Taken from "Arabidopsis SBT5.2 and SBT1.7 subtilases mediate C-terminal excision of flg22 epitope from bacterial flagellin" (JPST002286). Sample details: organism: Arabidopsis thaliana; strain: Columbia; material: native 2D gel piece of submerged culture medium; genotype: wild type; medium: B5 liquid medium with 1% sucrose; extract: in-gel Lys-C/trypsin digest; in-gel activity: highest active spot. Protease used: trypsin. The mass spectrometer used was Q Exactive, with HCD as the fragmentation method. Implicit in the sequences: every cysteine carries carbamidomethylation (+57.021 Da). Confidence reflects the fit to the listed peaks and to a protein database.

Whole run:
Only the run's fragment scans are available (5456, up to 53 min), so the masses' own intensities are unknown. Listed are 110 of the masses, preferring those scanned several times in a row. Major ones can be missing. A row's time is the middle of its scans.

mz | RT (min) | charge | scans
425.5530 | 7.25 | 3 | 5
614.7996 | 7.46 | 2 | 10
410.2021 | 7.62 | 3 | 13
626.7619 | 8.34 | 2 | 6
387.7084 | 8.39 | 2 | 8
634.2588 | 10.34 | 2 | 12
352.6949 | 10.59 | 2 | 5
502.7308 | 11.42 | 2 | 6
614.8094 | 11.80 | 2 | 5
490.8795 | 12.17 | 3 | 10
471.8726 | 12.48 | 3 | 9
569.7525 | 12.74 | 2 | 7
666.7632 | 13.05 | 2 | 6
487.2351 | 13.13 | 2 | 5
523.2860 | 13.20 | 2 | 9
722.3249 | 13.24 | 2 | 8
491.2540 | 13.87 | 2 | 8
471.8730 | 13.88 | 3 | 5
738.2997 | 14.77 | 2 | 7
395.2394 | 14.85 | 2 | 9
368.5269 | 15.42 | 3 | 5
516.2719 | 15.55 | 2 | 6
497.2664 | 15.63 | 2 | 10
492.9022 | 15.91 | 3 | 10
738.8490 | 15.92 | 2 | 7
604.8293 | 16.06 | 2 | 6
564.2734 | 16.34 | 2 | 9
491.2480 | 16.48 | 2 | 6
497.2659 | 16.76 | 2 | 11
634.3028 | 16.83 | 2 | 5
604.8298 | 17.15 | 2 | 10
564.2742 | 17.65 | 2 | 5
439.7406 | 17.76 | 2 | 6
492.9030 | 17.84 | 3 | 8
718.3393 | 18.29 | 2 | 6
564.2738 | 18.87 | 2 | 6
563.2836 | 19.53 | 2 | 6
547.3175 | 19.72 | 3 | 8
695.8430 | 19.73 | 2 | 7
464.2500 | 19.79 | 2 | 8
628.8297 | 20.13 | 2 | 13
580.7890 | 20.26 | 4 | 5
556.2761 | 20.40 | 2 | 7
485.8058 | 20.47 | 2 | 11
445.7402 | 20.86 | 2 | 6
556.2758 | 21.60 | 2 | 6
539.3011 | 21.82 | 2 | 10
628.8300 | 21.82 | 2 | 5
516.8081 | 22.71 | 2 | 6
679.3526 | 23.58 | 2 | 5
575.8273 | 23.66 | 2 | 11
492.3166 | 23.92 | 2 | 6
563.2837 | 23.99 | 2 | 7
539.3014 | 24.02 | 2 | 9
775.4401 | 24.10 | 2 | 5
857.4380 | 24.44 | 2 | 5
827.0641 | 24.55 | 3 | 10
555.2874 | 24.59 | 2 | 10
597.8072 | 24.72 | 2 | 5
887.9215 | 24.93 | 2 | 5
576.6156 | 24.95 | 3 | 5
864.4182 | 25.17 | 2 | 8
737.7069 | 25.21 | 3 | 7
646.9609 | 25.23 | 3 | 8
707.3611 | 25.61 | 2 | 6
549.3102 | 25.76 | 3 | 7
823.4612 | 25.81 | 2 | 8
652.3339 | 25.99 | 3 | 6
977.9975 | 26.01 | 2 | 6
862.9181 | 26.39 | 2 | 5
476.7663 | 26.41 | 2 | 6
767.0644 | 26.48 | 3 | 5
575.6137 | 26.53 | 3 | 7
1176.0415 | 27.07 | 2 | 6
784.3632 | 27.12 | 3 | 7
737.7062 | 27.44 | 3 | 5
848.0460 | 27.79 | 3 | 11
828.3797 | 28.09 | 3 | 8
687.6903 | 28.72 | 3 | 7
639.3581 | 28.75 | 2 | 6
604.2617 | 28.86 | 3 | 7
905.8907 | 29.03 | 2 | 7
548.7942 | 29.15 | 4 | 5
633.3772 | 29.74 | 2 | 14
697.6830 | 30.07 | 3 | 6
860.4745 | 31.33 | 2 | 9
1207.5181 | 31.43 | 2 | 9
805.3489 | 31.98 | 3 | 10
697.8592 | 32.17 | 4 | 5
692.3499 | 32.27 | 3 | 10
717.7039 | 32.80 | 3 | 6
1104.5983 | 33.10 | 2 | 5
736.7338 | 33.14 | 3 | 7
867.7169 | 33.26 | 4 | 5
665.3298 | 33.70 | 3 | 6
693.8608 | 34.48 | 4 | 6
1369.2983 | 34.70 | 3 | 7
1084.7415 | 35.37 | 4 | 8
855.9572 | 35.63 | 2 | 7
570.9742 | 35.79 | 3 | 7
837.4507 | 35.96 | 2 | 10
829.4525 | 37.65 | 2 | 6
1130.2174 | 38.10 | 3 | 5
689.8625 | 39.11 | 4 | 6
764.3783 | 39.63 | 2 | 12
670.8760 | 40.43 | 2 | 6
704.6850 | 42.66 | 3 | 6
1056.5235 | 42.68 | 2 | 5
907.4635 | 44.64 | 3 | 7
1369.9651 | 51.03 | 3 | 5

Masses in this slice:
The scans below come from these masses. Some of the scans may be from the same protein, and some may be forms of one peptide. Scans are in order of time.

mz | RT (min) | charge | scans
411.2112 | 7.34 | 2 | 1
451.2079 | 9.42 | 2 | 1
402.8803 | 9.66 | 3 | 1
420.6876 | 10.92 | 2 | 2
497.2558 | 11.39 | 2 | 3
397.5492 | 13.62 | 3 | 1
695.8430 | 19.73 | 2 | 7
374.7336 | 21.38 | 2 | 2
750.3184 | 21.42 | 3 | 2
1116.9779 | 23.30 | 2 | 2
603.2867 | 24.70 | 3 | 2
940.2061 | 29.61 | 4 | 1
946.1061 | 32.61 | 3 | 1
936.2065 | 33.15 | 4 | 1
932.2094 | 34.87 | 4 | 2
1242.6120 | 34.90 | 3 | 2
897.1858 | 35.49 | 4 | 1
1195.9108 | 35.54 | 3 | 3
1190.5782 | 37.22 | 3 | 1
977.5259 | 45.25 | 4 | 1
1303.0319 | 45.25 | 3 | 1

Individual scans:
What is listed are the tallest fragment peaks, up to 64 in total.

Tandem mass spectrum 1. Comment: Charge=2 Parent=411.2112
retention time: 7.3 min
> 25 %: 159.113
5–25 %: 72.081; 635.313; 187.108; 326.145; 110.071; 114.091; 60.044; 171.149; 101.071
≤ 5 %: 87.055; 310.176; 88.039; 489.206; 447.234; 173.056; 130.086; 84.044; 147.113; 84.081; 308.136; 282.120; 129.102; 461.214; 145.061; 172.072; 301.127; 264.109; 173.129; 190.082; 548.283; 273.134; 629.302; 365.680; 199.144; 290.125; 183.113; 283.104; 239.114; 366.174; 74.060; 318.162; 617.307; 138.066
Fragment matches: y1 147.113, y2 310.176, y3 447.234, y4 548.283, y5 635.313, y5++ 318.162, b2 187.108, y1-H2O 129.102, y1-NH3 130.086, y5-H2O 617.307, a1 60.044, a2 159.113, internal-TH 239.114, internal-HY-CO 273.134, internal-HY 301.127, internal-STH-H2O 308.136, internal-STH 326.145, internal-STHY 489.206, imm. V 72.081, imm. T 74.060, imm. K-NH3 84.081, imm. H 110.071
Possible sequences:
1. SVSTHYK [99%]

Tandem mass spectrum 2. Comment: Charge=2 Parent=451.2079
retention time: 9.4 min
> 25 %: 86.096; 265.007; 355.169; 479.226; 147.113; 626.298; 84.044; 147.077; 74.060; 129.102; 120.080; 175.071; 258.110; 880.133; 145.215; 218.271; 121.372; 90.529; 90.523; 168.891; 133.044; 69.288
Fragment matches: y1 147.113, y4 479.226, y5 626.298, b2 175.071, y1-H2O 129.102, y6-H2O++ 355.169, b3-H2O 258.110, a2 147.077, imm. T 74.060, imm. F 120.080, imm. C(cam) 133.044
Possible sequences:
1. SSTFTCAK [99%]

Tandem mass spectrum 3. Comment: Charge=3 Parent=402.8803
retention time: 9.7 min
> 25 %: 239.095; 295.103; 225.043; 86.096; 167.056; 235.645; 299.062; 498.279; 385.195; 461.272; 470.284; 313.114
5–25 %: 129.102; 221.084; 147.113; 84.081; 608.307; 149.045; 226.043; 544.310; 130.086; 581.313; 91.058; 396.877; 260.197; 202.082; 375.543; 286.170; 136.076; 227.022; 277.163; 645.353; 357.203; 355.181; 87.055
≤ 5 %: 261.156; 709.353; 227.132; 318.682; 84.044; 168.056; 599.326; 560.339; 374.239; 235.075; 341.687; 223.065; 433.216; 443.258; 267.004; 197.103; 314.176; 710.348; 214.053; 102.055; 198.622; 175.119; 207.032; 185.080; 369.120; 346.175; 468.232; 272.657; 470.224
Fragment matches: y1 147.113, y2 260.197, y3 374.239, y4 461.272, y5 608.307, y6 709.353, y6++ 355.181, b5 385.195, b6 498.279, b7 599.326, y1-H2O 129.102, y1-NH3 130.086, y4-H2O 443.258, y5-CH4SO 544.310, y6-CH4SO 645.353, y6-H2O++ 346.175, b2-NH3 197.103, b7-H2O 581.313, a6 470.284, prec-H2O+++ 396.877, imm. K-NH3 84.081, imm. L/I 86.096, imm. N 87.055
Possible sequences:
1. GRGGGLTM[+15.9949]SNLK [99%]

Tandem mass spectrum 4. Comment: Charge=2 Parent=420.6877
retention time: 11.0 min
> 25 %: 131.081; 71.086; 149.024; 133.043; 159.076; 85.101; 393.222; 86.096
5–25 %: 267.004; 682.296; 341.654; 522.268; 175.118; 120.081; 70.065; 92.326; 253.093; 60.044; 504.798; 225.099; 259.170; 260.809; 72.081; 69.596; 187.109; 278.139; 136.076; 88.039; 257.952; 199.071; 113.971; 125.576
Fragment matches: y1 175.118, y3 393.222, y4 522.268, y5 682.296, y5++ 341.654, b2 159.076, a1 60.044, a2 131.081, imm. F 120.081, imm. C(cam) 133.043
Possible sequences:
1. SACEAFR [95%]

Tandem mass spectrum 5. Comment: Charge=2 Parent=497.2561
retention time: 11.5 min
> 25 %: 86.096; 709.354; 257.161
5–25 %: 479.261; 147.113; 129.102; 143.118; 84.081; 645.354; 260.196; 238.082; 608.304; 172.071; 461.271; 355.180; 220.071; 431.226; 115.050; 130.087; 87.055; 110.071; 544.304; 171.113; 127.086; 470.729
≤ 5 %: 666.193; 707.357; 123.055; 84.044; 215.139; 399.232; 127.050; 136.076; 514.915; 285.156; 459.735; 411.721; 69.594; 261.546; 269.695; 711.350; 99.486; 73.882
Relative to scan 3, this peptide measures about 213.12 Da lighter. Shared peaks include scan 3's y1, y2, y4, y5, y6 and y6++. Shifted by that mass: scan 3's b5 to 172.071 (b3 here), b6 to 285.156 (b4 here).
Fragment matches: y1 147.113, y2 260.196, y4 461.271, y5 608.304, y6 709.354, y6++ 355.180, y7++ 411.721, b2 115.050, b3 172.071, b4 285.156, y1-H2O 129.102, y1-NH3 130.087, y5-CH4SO 544.304, y6-CH4SO 645.354, y8-H2O++ 431.226, y9-H2O++ 459.735, a2 87.055, a4 257.161, internal-GL-CO 143.118, internal-GL 171.113, internal-LT 215.139, imm. K-NH3 84.081, imm. L/I 86.096
Possible sequences:
1. GGGLTM[+15.9949]SNLK [99%]

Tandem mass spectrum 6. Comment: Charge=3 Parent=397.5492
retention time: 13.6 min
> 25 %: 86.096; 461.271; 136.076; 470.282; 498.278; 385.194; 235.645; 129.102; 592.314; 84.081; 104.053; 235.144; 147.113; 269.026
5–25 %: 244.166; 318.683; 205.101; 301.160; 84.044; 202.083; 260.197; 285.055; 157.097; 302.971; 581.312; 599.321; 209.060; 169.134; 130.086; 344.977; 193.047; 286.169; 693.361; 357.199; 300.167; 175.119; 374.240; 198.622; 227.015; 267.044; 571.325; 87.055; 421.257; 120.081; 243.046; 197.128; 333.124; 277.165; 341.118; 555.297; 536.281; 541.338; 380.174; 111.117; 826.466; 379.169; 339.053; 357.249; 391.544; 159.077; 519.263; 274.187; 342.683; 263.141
Relative to scan 3, the neutral mass is about 15.99 Da lighter. The peaks in common include scan 3's b5, b6, b7, y1, y2, y3 and y4. Shifted by that mass: that scan's y5 to 592.314, y6 to 693.361.
Fragment matches: y1 147.113, y2 260.197, y3 374.240, y4 461.271, y5 592.314, y6 693.361, b5 385.194, b6 498.278, b7 599.321, b7++ 300.167, y1-H2O 129.102, y1-NH3 130.086, b7-H2O 581.312, a5 357.199, a6 470.282, prec-H2O+++ 391.544, internal-MSN 333.124, imm. K-NH3 84.081, imm. L/I 86.096, imm. N 87.055, imm. M 104.053
Possible sequences:
1. GRGGGLTMSNLK [99%]

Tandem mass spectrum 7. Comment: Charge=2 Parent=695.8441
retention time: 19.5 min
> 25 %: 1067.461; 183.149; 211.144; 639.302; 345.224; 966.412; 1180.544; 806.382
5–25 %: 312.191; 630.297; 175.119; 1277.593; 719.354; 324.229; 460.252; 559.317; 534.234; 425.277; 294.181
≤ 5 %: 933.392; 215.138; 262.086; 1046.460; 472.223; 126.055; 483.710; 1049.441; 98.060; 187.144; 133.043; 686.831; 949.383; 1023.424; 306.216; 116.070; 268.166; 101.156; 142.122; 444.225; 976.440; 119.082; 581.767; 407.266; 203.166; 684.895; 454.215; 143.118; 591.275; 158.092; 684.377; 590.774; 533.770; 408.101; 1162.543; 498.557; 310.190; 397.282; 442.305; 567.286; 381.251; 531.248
Fragment matches: y1 175.119, y3 345.224, y4 460.252, y5 559.317, y6 719.354, y7 806.382, y8 966.412, y8++ 483.710, y9 1067.461, y9++ 534.234, y10 1180.544, y10++ 590.774, y11 1277.593, y11++ 639.302, b2 211.144, b3 324.229, b4 425.277, b9 1046.460, y1-NH3 158.092, y8-NH3 949.383, y9-H2O 1049.441, y10-H2O 1162.543, y10-H2O++ 581.767, y11-H2O++ 630.297, b3-H2O 306.216, b4-H2O 407.266, a2 183.149, a4 397.282, internal-IT-CO 187.144, internal-IT 215.138, internal-TC 262.086, internal-PIT-H2O 294.181, internal-PIT 312.191, internal-CSC 408.101, internal-PITC 472.223, imm. C(cam) 133.043, y10++ 13C 591.275
Possible sequences:
1. IPITCSCVDGIR [99%]

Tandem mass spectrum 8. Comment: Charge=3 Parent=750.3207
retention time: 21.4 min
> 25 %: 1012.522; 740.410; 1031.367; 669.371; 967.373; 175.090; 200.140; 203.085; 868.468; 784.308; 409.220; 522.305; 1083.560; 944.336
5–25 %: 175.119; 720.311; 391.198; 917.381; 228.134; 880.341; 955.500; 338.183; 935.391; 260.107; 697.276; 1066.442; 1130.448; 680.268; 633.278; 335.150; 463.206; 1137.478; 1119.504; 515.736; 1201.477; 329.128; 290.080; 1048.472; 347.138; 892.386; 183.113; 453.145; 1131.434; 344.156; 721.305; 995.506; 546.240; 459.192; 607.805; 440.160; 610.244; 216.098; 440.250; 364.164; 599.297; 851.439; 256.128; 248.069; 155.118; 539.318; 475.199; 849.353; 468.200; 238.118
Fragment matches: y1 175.119, y2 335.150, y3 463.206, y4 610.244, y5 697.276, y6 784.308, y7 944.336, y8 1031.367, y9 1130.448, y10 1201.477, b2 228.134, b3 391.198, b5 680.268, b8 935.391, b9 1048.472, b10 1119.504, y5-CH4SO 633.278, y6-CH4SO 720.311, y7-CH4SO 880.341, y8-CH4SO 967.373, y9-CH4SO 1066.442, y10-CH4SO 1137.478, b8-H2O 917.381, a2 200.140, internal-PAS-H2O 238.118, internal-PAS 256.128, internal-VSC-H2O 329.128, internal-VSC 347.138, internal-PASLA 440.250, internal-YCE 453.145, internal-PASLAV 539.318
Possible sequences:
1. NLYCEPASLAVSCSSM[+15.9949]QCR [99%]

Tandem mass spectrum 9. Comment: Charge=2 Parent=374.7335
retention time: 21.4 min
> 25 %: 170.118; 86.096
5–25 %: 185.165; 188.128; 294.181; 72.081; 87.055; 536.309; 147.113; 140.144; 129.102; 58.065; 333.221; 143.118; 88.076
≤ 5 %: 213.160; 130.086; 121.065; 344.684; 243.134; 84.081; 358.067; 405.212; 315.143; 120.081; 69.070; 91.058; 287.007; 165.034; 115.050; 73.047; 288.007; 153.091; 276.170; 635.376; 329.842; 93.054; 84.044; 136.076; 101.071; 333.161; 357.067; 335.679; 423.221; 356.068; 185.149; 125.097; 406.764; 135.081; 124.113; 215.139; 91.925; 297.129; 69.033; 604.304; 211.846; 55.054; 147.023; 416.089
Fragment matches: no ion series assigned
Possible sequences: no reliable match

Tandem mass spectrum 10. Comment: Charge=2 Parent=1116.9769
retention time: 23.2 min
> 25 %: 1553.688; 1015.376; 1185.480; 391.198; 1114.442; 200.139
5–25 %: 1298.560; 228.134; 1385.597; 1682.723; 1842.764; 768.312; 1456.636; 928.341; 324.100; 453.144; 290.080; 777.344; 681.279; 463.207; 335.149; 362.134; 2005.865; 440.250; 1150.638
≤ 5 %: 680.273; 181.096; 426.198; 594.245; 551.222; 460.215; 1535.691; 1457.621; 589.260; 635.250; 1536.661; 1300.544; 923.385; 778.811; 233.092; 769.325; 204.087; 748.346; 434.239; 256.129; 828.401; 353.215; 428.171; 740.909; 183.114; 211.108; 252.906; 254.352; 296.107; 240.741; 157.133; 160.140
Compared with scan 8, this peptide measures about 16.00 Da lighter. Recurring here: scan 8's b2, b3, b5, y2 and y3. Shifted by that mass: that scan's y4 to 594.245, y5 to 681.279, y6 to 768.312, y7 to 928.341, y8 to 1015.376.
Fragment matches: y2 335.149, y3 463.207, y4 594.245, y5 681.279, y6 768.312, y7 928.341, y8 1015.376, y9 1114.442, y10 1185.480, y11 1298.560, y12 1385.597, y13 1456.636, y14 1553.688, y14++ 777.344, y15 1682.723, y16 1842.764, b2 228.134, b3 391.198, b4 551.222, b5 680.273, y14-H2O 1535.691, y14-NH3 1536.661, b2-NH3 211.108, a2 200.139, internal-PAS 256.129, internal-CE 290.080, internal-YC-CO 296.107, internal-YC 324.100, internal-PASLA 440.250, internal-YCE 453.144
Possible sequences:
1. NLYCEPASLAVSCSSMQCR [99%]

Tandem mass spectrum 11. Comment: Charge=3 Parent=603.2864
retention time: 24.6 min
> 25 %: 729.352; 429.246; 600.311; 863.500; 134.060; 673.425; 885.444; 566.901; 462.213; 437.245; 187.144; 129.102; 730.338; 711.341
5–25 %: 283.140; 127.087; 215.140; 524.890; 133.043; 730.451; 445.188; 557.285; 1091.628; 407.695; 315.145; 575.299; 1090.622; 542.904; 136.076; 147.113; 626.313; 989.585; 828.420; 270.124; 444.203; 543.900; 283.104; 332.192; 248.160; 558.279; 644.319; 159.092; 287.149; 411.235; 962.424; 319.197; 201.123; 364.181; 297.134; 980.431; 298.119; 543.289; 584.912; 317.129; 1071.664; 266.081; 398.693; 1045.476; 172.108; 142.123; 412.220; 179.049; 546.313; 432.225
Fragment matches: y1 147.113, y3 332.192, y4 429.246, y5 543.289, y6 600.311, y7 729.352, y8 828.420, y9 885.444, y10 1045.476, b2 315.145, b3 462.213, b4 575.299, b8 980.431, y1-H2O 129.102, y4-H2O 411.235, y4-NH3 412.220, y7-H2O 711.341, b2-H2O 297.134, b2-NH3 298.119, b3-H2O 444.203, b3-NH3 445.188, b4-H2O 557.285, b5-H2O 644.319, b8-H2O 962.424, a2 287.149, internal-IS 201.123, internal-PGQ 283.140, internal-CGV 317.129, imm. C(cam) 133.043, imm. W 159.092
Possible sequences:
1. QWFISTCGVEGNPGQK [99%]

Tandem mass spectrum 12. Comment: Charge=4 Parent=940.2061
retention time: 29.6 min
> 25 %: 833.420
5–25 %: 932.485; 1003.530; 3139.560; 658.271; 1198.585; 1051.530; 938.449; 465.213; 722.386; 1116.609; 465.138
Fragment matches: y4 465.213, y8 833.420, y9 932.485, y10 1003.530, y11 1116.609, b6 722.386, b8 938.449, b9 1051.530, b10 1198.585
Possible sequences:
1. RYSTTITDLM[+15.9949]NVNAM[+15.9949]GAPDVSSGDILAVPLSACASK [90%]

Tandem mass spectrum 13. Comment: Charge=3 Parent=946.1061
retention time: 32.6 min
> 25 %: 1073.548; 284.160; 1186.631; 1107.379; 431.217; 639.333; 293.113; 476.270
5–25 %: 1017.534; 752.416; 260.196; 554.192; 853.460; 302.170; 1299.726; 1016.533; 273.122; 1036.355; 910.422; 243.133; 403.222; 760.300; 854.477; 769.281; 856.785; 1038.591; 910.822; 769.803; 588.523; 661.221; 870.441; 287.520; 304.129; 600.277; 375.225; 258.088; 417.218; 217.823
Fragment matches: y2 260.196, y3 375.225, y4 476.270, y5 639.333, y6 752.416, y7 853.460, y8 1016.533, y9 1073.548, y10 1186.631, y11 1299.726, b3 302.170, b3-H2O 284.160, internal-IE 243.133, internal-PC 258.088, internal-PCSSND 661.221, y8 13C 1017.534
Possible sequences:
1. STIEPCSSNDTCNALLGYTLYTDLK [99%]

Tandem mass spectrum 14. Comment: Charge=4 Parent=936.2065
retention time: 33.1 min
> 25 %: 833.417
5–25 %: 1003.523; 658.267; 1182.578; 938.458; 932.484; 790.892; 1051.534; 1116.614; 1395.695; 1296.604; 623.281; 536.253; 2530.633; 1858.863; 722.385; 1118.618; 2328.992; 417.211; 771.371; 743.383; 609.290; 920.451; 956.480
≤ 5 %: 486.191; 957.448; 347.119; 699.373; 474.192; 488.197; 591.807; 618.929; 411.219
Against scan 12, the neutral mass is about 16.00 Da lighter. Recurring here: scan 12's b6, b8, b9, y8, y9, y10 and y11. Moved by the same mass: that scan's b10 to 1182.578.
Fragment matches: y5 536.253, y6 623.281, y8 833.417, y8++ 417.211, y9 932.484, y10 1003.523, y11 1116.614, b5 609.290, b6 722.385, b8 938.458, b9 1051.534, b10 1182.578, b11 1296.604, b12 1395.695, b14++ 790.892, b8-H2O 920.451, internal-SSGD 347.119
Possible sequences:
1. RYSTTITDLMNVNAM[+15.9949]GAPDVSSGDILAVPLSACASK [90%]

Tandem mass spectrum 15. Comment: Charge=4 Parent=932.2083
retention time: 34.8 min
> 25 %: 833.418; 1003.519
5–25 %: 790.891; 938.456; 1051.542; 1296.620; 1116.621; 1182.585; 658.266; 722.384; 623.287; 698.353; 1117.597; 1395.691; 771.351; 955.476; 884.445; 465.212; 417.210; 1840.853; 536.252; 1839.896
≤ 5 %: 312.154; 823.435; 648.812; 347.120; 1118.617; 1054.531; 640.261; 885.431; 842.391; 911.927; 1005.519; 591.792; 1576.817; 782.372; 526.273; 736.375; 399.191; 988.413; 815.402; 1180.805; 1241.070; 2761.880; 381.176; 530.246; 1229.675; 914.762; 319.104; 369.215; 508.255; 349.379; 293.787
Compared with scan 14, the neutral mass is about 15.99 Da lighter. Recurring here: scan 14's b12, b14++, y5, y6, y8, y8++, y10 and y11.
Fragment matches: y4 465.212, y5 536.252, y6 623.287, y7 736.375, y8 833.418, y8++ 417.210, y10 1003.519, y11 1116.621, y12 1229.675, b4 508.255, b6 722.384, b7 823.435, b8 938.456, b9 1051.542, b9++ 526.273, b10 1182.585, b10++ 591.792, b11 1296.620, b11++ 648.812, b12 1395.691, b12++ 698.353, b14++ 790.891, b17 1839.896, y8-H2O 815.402, b14-NH3++ 782.372, b17-NH3++ 911.927, internal-PDV 312.154, internal-SSGD 347.120, internal-PLSA 369.215, internal-PDVS 399.191
Possible sequences:
1. RYSTTITDLMNVNAMGAPDVSSGDILAVPLSACASK [99%]

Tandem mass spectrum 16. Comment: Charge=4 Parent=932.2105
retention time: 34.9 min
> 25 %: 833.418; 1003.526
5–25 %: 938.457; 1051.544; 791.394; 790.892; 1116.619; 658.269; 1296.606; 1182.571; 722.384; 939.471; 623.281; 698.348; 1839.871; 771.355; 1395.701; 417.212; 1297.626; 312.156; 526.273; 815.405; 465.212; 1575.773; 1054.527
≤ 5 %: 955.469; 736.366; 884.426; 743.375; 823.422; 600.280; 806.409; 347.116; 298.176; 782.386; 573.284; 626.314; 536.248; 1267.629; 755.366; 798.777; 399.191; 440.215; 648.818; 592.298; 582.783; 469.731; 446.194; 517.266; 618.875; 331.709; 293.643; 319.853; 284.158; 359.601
The same precursor as scan 15 and at about the same time. Recurring here: that scan's y4, y5, y6, y7, y8, y8++, y10 and y11.
Fragment matches: y4 465.212, y5 536.248, y6 623.281, y7 736.366, y8 833.418, y8++ 417.212, y10 1003.526, y11 1116.619, b6 722.384, b7 823.422, b8 938.457, b8++ 469.731, b9 1051.544, b9++ 526.273, b10 1182.571, b11 1296.606, b11++ 648.818, b12 1395.701, b12++ 698.348, b13++ 755.366, b14++ 790.892, b17 1839.871, y8-H2O 815.405, b7-NH3 806.409, b9-H2O++ 517.266, b10-H2O++ 582.783, b14-NH3++ 782.386, internal-PLS 298.176, internal-PDV 312.156, internal-PLSACA 600.280, b14++ 13C 791.394
Possible sequences:
1. RYSTTITDLMNVNAMGAPDVSSGDILAVPLSACASK [90%]

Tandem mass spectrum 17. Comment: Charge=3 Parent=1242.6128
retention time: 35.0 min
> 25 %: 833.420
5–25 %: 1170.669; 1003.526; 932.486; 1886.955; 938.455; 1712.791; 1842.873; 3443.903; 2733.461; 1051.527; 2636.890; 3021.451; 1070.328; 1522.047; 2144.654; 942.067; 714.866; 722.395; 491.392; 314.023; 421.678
The same neutral mass as scan 16, in a different charge state and at about the same time. Recurring here: that scan's b6, b8, b9, y8 and y10.
Fragment matches: y8 833.420, y9 932.486, y10 1003.526, y19 1886.955, b6 722.395, b8 938.455, b9 1051.527
Possible sequences:
1. RYSTTITDLMNVNAMGAPDVSSGDILAVPLSACASK [60%]

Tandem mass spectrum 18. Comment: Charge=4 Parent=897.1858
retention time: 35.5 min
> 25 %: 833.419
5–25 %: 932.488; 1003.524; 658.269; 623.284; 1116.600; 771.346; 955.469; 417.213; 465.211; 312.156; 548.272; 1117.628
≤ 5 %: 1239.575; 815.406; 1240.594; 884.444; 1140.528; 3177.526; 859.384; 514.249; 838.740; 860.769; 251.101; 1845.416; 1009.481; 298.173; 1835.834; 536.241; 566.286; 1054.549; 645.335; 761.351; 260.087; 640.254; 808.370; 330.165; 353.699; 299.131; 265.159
Compared with scan 14, the neutral mass is about 156.08 Da lighter. Recurring here: scan 14's y5, y6, y8, y8++, y9, y10 and y11. Shifted by that mass: scan 14's b11 to 1140.528 (b10 here).
Fragment matches: y4 465.211, y5 536.241, y6 623.284, y8 833.419, y8++ 417.213, y9 932.488, y10 1003.524, y11 1116.600, b2 251.101, b5 566.286, b10 1140.528, b11 1239.575, y8-H2O 815.406, b5-H2O 548.272, internal-SGD 260.087, internal-PDV 312.156, internal-ITD 330.165
Possible sequences:
1. YSTTITDLMNVNAM[+15.9949]GAPDVSSGDILAVPLSACASK [85%]

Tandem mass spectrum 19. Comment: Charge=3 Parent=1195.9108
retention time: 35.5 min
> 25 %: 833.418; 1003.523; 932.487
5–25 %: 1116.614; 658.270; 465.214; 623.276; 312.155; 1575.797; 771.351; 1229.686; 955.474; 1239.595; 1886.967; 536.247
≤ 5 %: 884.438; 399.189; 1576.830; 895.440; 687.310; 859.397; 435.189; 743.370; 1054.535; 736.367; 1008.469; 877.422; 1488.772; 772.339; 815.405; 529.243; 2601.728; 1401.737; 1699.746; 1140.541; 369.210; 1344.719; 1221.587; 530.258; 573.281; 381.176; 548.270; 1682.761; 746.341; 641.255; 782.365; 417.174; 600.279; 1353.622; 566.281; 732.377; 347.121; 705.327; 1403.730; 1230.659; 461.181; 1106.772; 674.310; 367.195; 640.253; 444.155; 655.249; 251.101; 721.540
The same neutral mass as scan 18, in a different charge state and at about the same time. Shared peaks include scan 18's b11, y4, y5, y6, y8, y9, y10 and y11.
Fragment matches: y4 465.214, y5 536.247, y6 623.276, y7 736.367, y8 833.418, y9 932.487, y10 1003.523, y11 1116.614, y12 1229.686, y13 1344.719, y14 1401.737, y15 1488.772, y16 1575.797, y19 1886.967, b2 251.101, b5 566.281, b7 782.365, b8 895.440, b10 1140.541, b11 1239.595, b12 1353.622, b16 1699.746, y8-H2O 815.405, b4-H2O 435.189, b5-H2O 548.270, b8-H2O 877.422, b9-H2O 1008.469, b11-H2O 1221.587, b16-NH3 1682.761, internal-PDV 312.155, internal-SSGD 347.121, internal-PLSA 369.210, internal-PDVS 399.189, internal-PLSAC 529.243, internal-PLSACA 600.279
Possible sequences:
1. YSTTITDLMNVNAM[+15.9949]GAPDVSSGDILAVPLSACASK [99%]

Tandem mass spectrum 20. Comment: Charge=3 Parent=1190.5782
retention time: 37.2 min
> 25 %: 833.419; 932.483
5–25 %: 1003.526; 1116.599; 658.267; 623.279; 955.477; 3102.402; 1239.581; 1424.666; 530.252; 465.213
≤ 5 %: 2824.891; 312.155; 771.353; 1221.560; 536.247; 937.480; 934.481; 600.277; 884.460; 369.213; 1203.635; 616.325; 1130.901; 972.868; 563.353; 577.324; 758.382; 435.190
Relative to scan 19, the neutral mass is about 16.00 Da lighter. The peaks in common include that scan's b11, y4, y5, y6, y8, y9, y10 and y11.
Fragment matches: y4 465.213, y5 536.247, y6 623.279, y8 833.419, y9 932.483, y10 1003.526, y11 1116.599, b11 1239.581, b13 1424.666, b4-H2O 435.190, b11-H2O 1221.560, internal-PDV 312.155, internal-PLSA 369.213, internal-PLSACA 600.277
Possible sequences:
1. YSTTITDLMNVNAMGAPDVSSGDILAVPLSACASK [90%]

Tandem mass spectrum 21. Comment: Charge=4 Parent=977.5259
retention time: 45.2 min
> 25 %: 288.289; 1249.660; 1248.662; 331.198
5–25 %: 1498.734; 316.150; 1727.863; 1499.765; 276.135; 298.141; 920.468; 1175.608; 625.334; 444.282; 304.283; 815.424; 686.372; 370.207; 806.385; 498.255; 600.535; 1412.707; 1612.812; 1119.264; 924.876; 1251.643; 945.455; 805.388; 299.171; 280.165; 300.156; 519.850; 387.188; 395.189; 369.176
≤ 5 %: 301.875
Fragment matches: y3 331.198, y4 444.282, y11 1248.662, y16++ 920.468, b3 316.150, b7 686.372, b11 1175.608, b3-H2O 298.141, b8-H2O 815.424, internal-LAN 299.171, internal-EVA 300.156, internal-LANA 370.207, internal-SEVA 387.188, y11 13C 1249.660
Possible sequences:
1. VSEVASLFQVDPISILLANAIDISYPDVENHILPSK [60%]

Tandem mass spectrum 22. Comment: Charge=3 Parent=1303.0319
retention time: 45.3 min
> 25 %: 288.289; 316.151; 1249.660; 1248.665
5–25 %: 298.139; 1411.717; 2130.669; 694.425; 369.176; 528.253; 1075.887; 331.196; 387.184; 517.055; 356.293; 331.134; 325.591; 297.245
Fragment matches: y3 331.196, y6 694.425, y11 1248.665, y12 1411.717, b3 316.151, b3-H2O 298.139, y11 13C 1249.660
Possible sequences:
1. VSEVASLFQVDPISILLANAIDISYPDVENHILPSK [60%]

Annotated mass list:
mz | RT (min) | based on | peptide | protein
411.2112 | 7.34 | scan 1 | SVSTHYK | LYM1
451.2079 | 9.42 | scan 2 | SSTFTCAK | Pathogenesis-related thaumatin superfamily protein (A0A654EBE0)
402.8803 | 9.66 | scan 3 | GRGGGLTM[+15.9949]SNLK | KTI5
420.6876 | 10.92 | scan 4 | SACEAFR | Pathogenesis-related thaumatin superfamily protein (A0A654EBE0)
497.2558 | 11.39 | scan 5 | GGGLTM[+15.9949]SNLK | KTI5
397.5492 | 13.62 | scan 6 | GRGGGLTMSNLK | KTI5
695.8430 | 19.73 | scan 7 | IPITCSCVDGIR | LYM1 (or a close relative)
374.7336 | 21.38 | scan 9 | not assigned | -
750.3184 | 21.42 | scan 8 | NLYCEPASLAVSCSSM[+15.9949]QCR | LYM1
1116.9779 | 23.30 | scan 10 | NLYCEPASLAVSCSSMQCR | LYM1
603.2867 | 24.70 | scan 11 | QWFISTCGVEGNPGQK | KTI5
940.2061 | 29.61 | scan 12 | RYSTTITDLM[+15.9949]NVNAM[+15.9949]GAPDVSSGDILAVPLSACASK | LYM1
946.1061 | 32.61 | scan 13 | STIEPCSSNDTCNALLGYTLYTDLK | LYM1
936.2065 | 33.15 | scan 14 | RYSTTITDLMNVNAM[+15.9949]GAPDVSSGDILAVPLSACASK | LYM1
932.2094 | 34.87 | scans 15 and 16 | RYSTTITDLMNVNAMGAPDVSSGDILAVPLSACASK | LYM1
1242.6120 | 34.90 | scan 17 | RYSTTITDLMNVNAMGAPDVSSGDILAVPLSACASK (uncertain) | LYM1, if the peptide is right
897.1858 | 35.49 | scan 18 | YSTTITDLMNVNAM[+15.9949]GAPDVSSGDILAVPLSACASK | LYM1
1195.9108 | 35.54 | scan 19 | YSTTITDLMNVNAM[+15.9949]GAPDVSSGDILAVPLSACASK | LYM1
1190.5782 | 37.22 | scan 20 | YSTTITDLMNVNAMGAPDVSSGDILAVPLSACASK | LYM1
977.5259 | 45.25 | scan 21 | VSEVASLFQVDPISILLANAIDISYPDVENHILPSK (uncertain) | LYM1, if the peptide is right
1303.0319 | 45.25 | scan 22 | VSEVASLFQVDPISILLANAIDISYPDVENHILPSK (uncertain) | LYM1, if the peptide is right

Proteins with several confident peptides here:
- Scans 1, 7, 8, 10, 12, 13, 14, 15, 16, 18, 19 and 20: 6 peptides of LysM domain-containing GPI-anchored protein 1 (LYM1, Q93ZH0, Arabidopsis thaliana). These scans cover residues 29-53, 94-105, 107-113, 192-227 and 262-280 of its 416 residues. 1 of the peptides could also come from a close relative. Scans 17, 21 and 22 may belong here too.
- Scans 2 and 4: 2 peptides of Pathogenesis-related thaumatin superfamily protein (At1g20030, A0A654EBE0, Arabidopsis thaliana). These scans cover residues 181-187 and 228-235 of its 316 residues.
- Scans 3, 5, 6 and 11: 3 peptides of Kunitz trypsin inhibitor 5 (KTI5, Q9LMU2, Arabidopsis thaliana). These scans cover residues 51-62 and 121-136 of its 196 residues.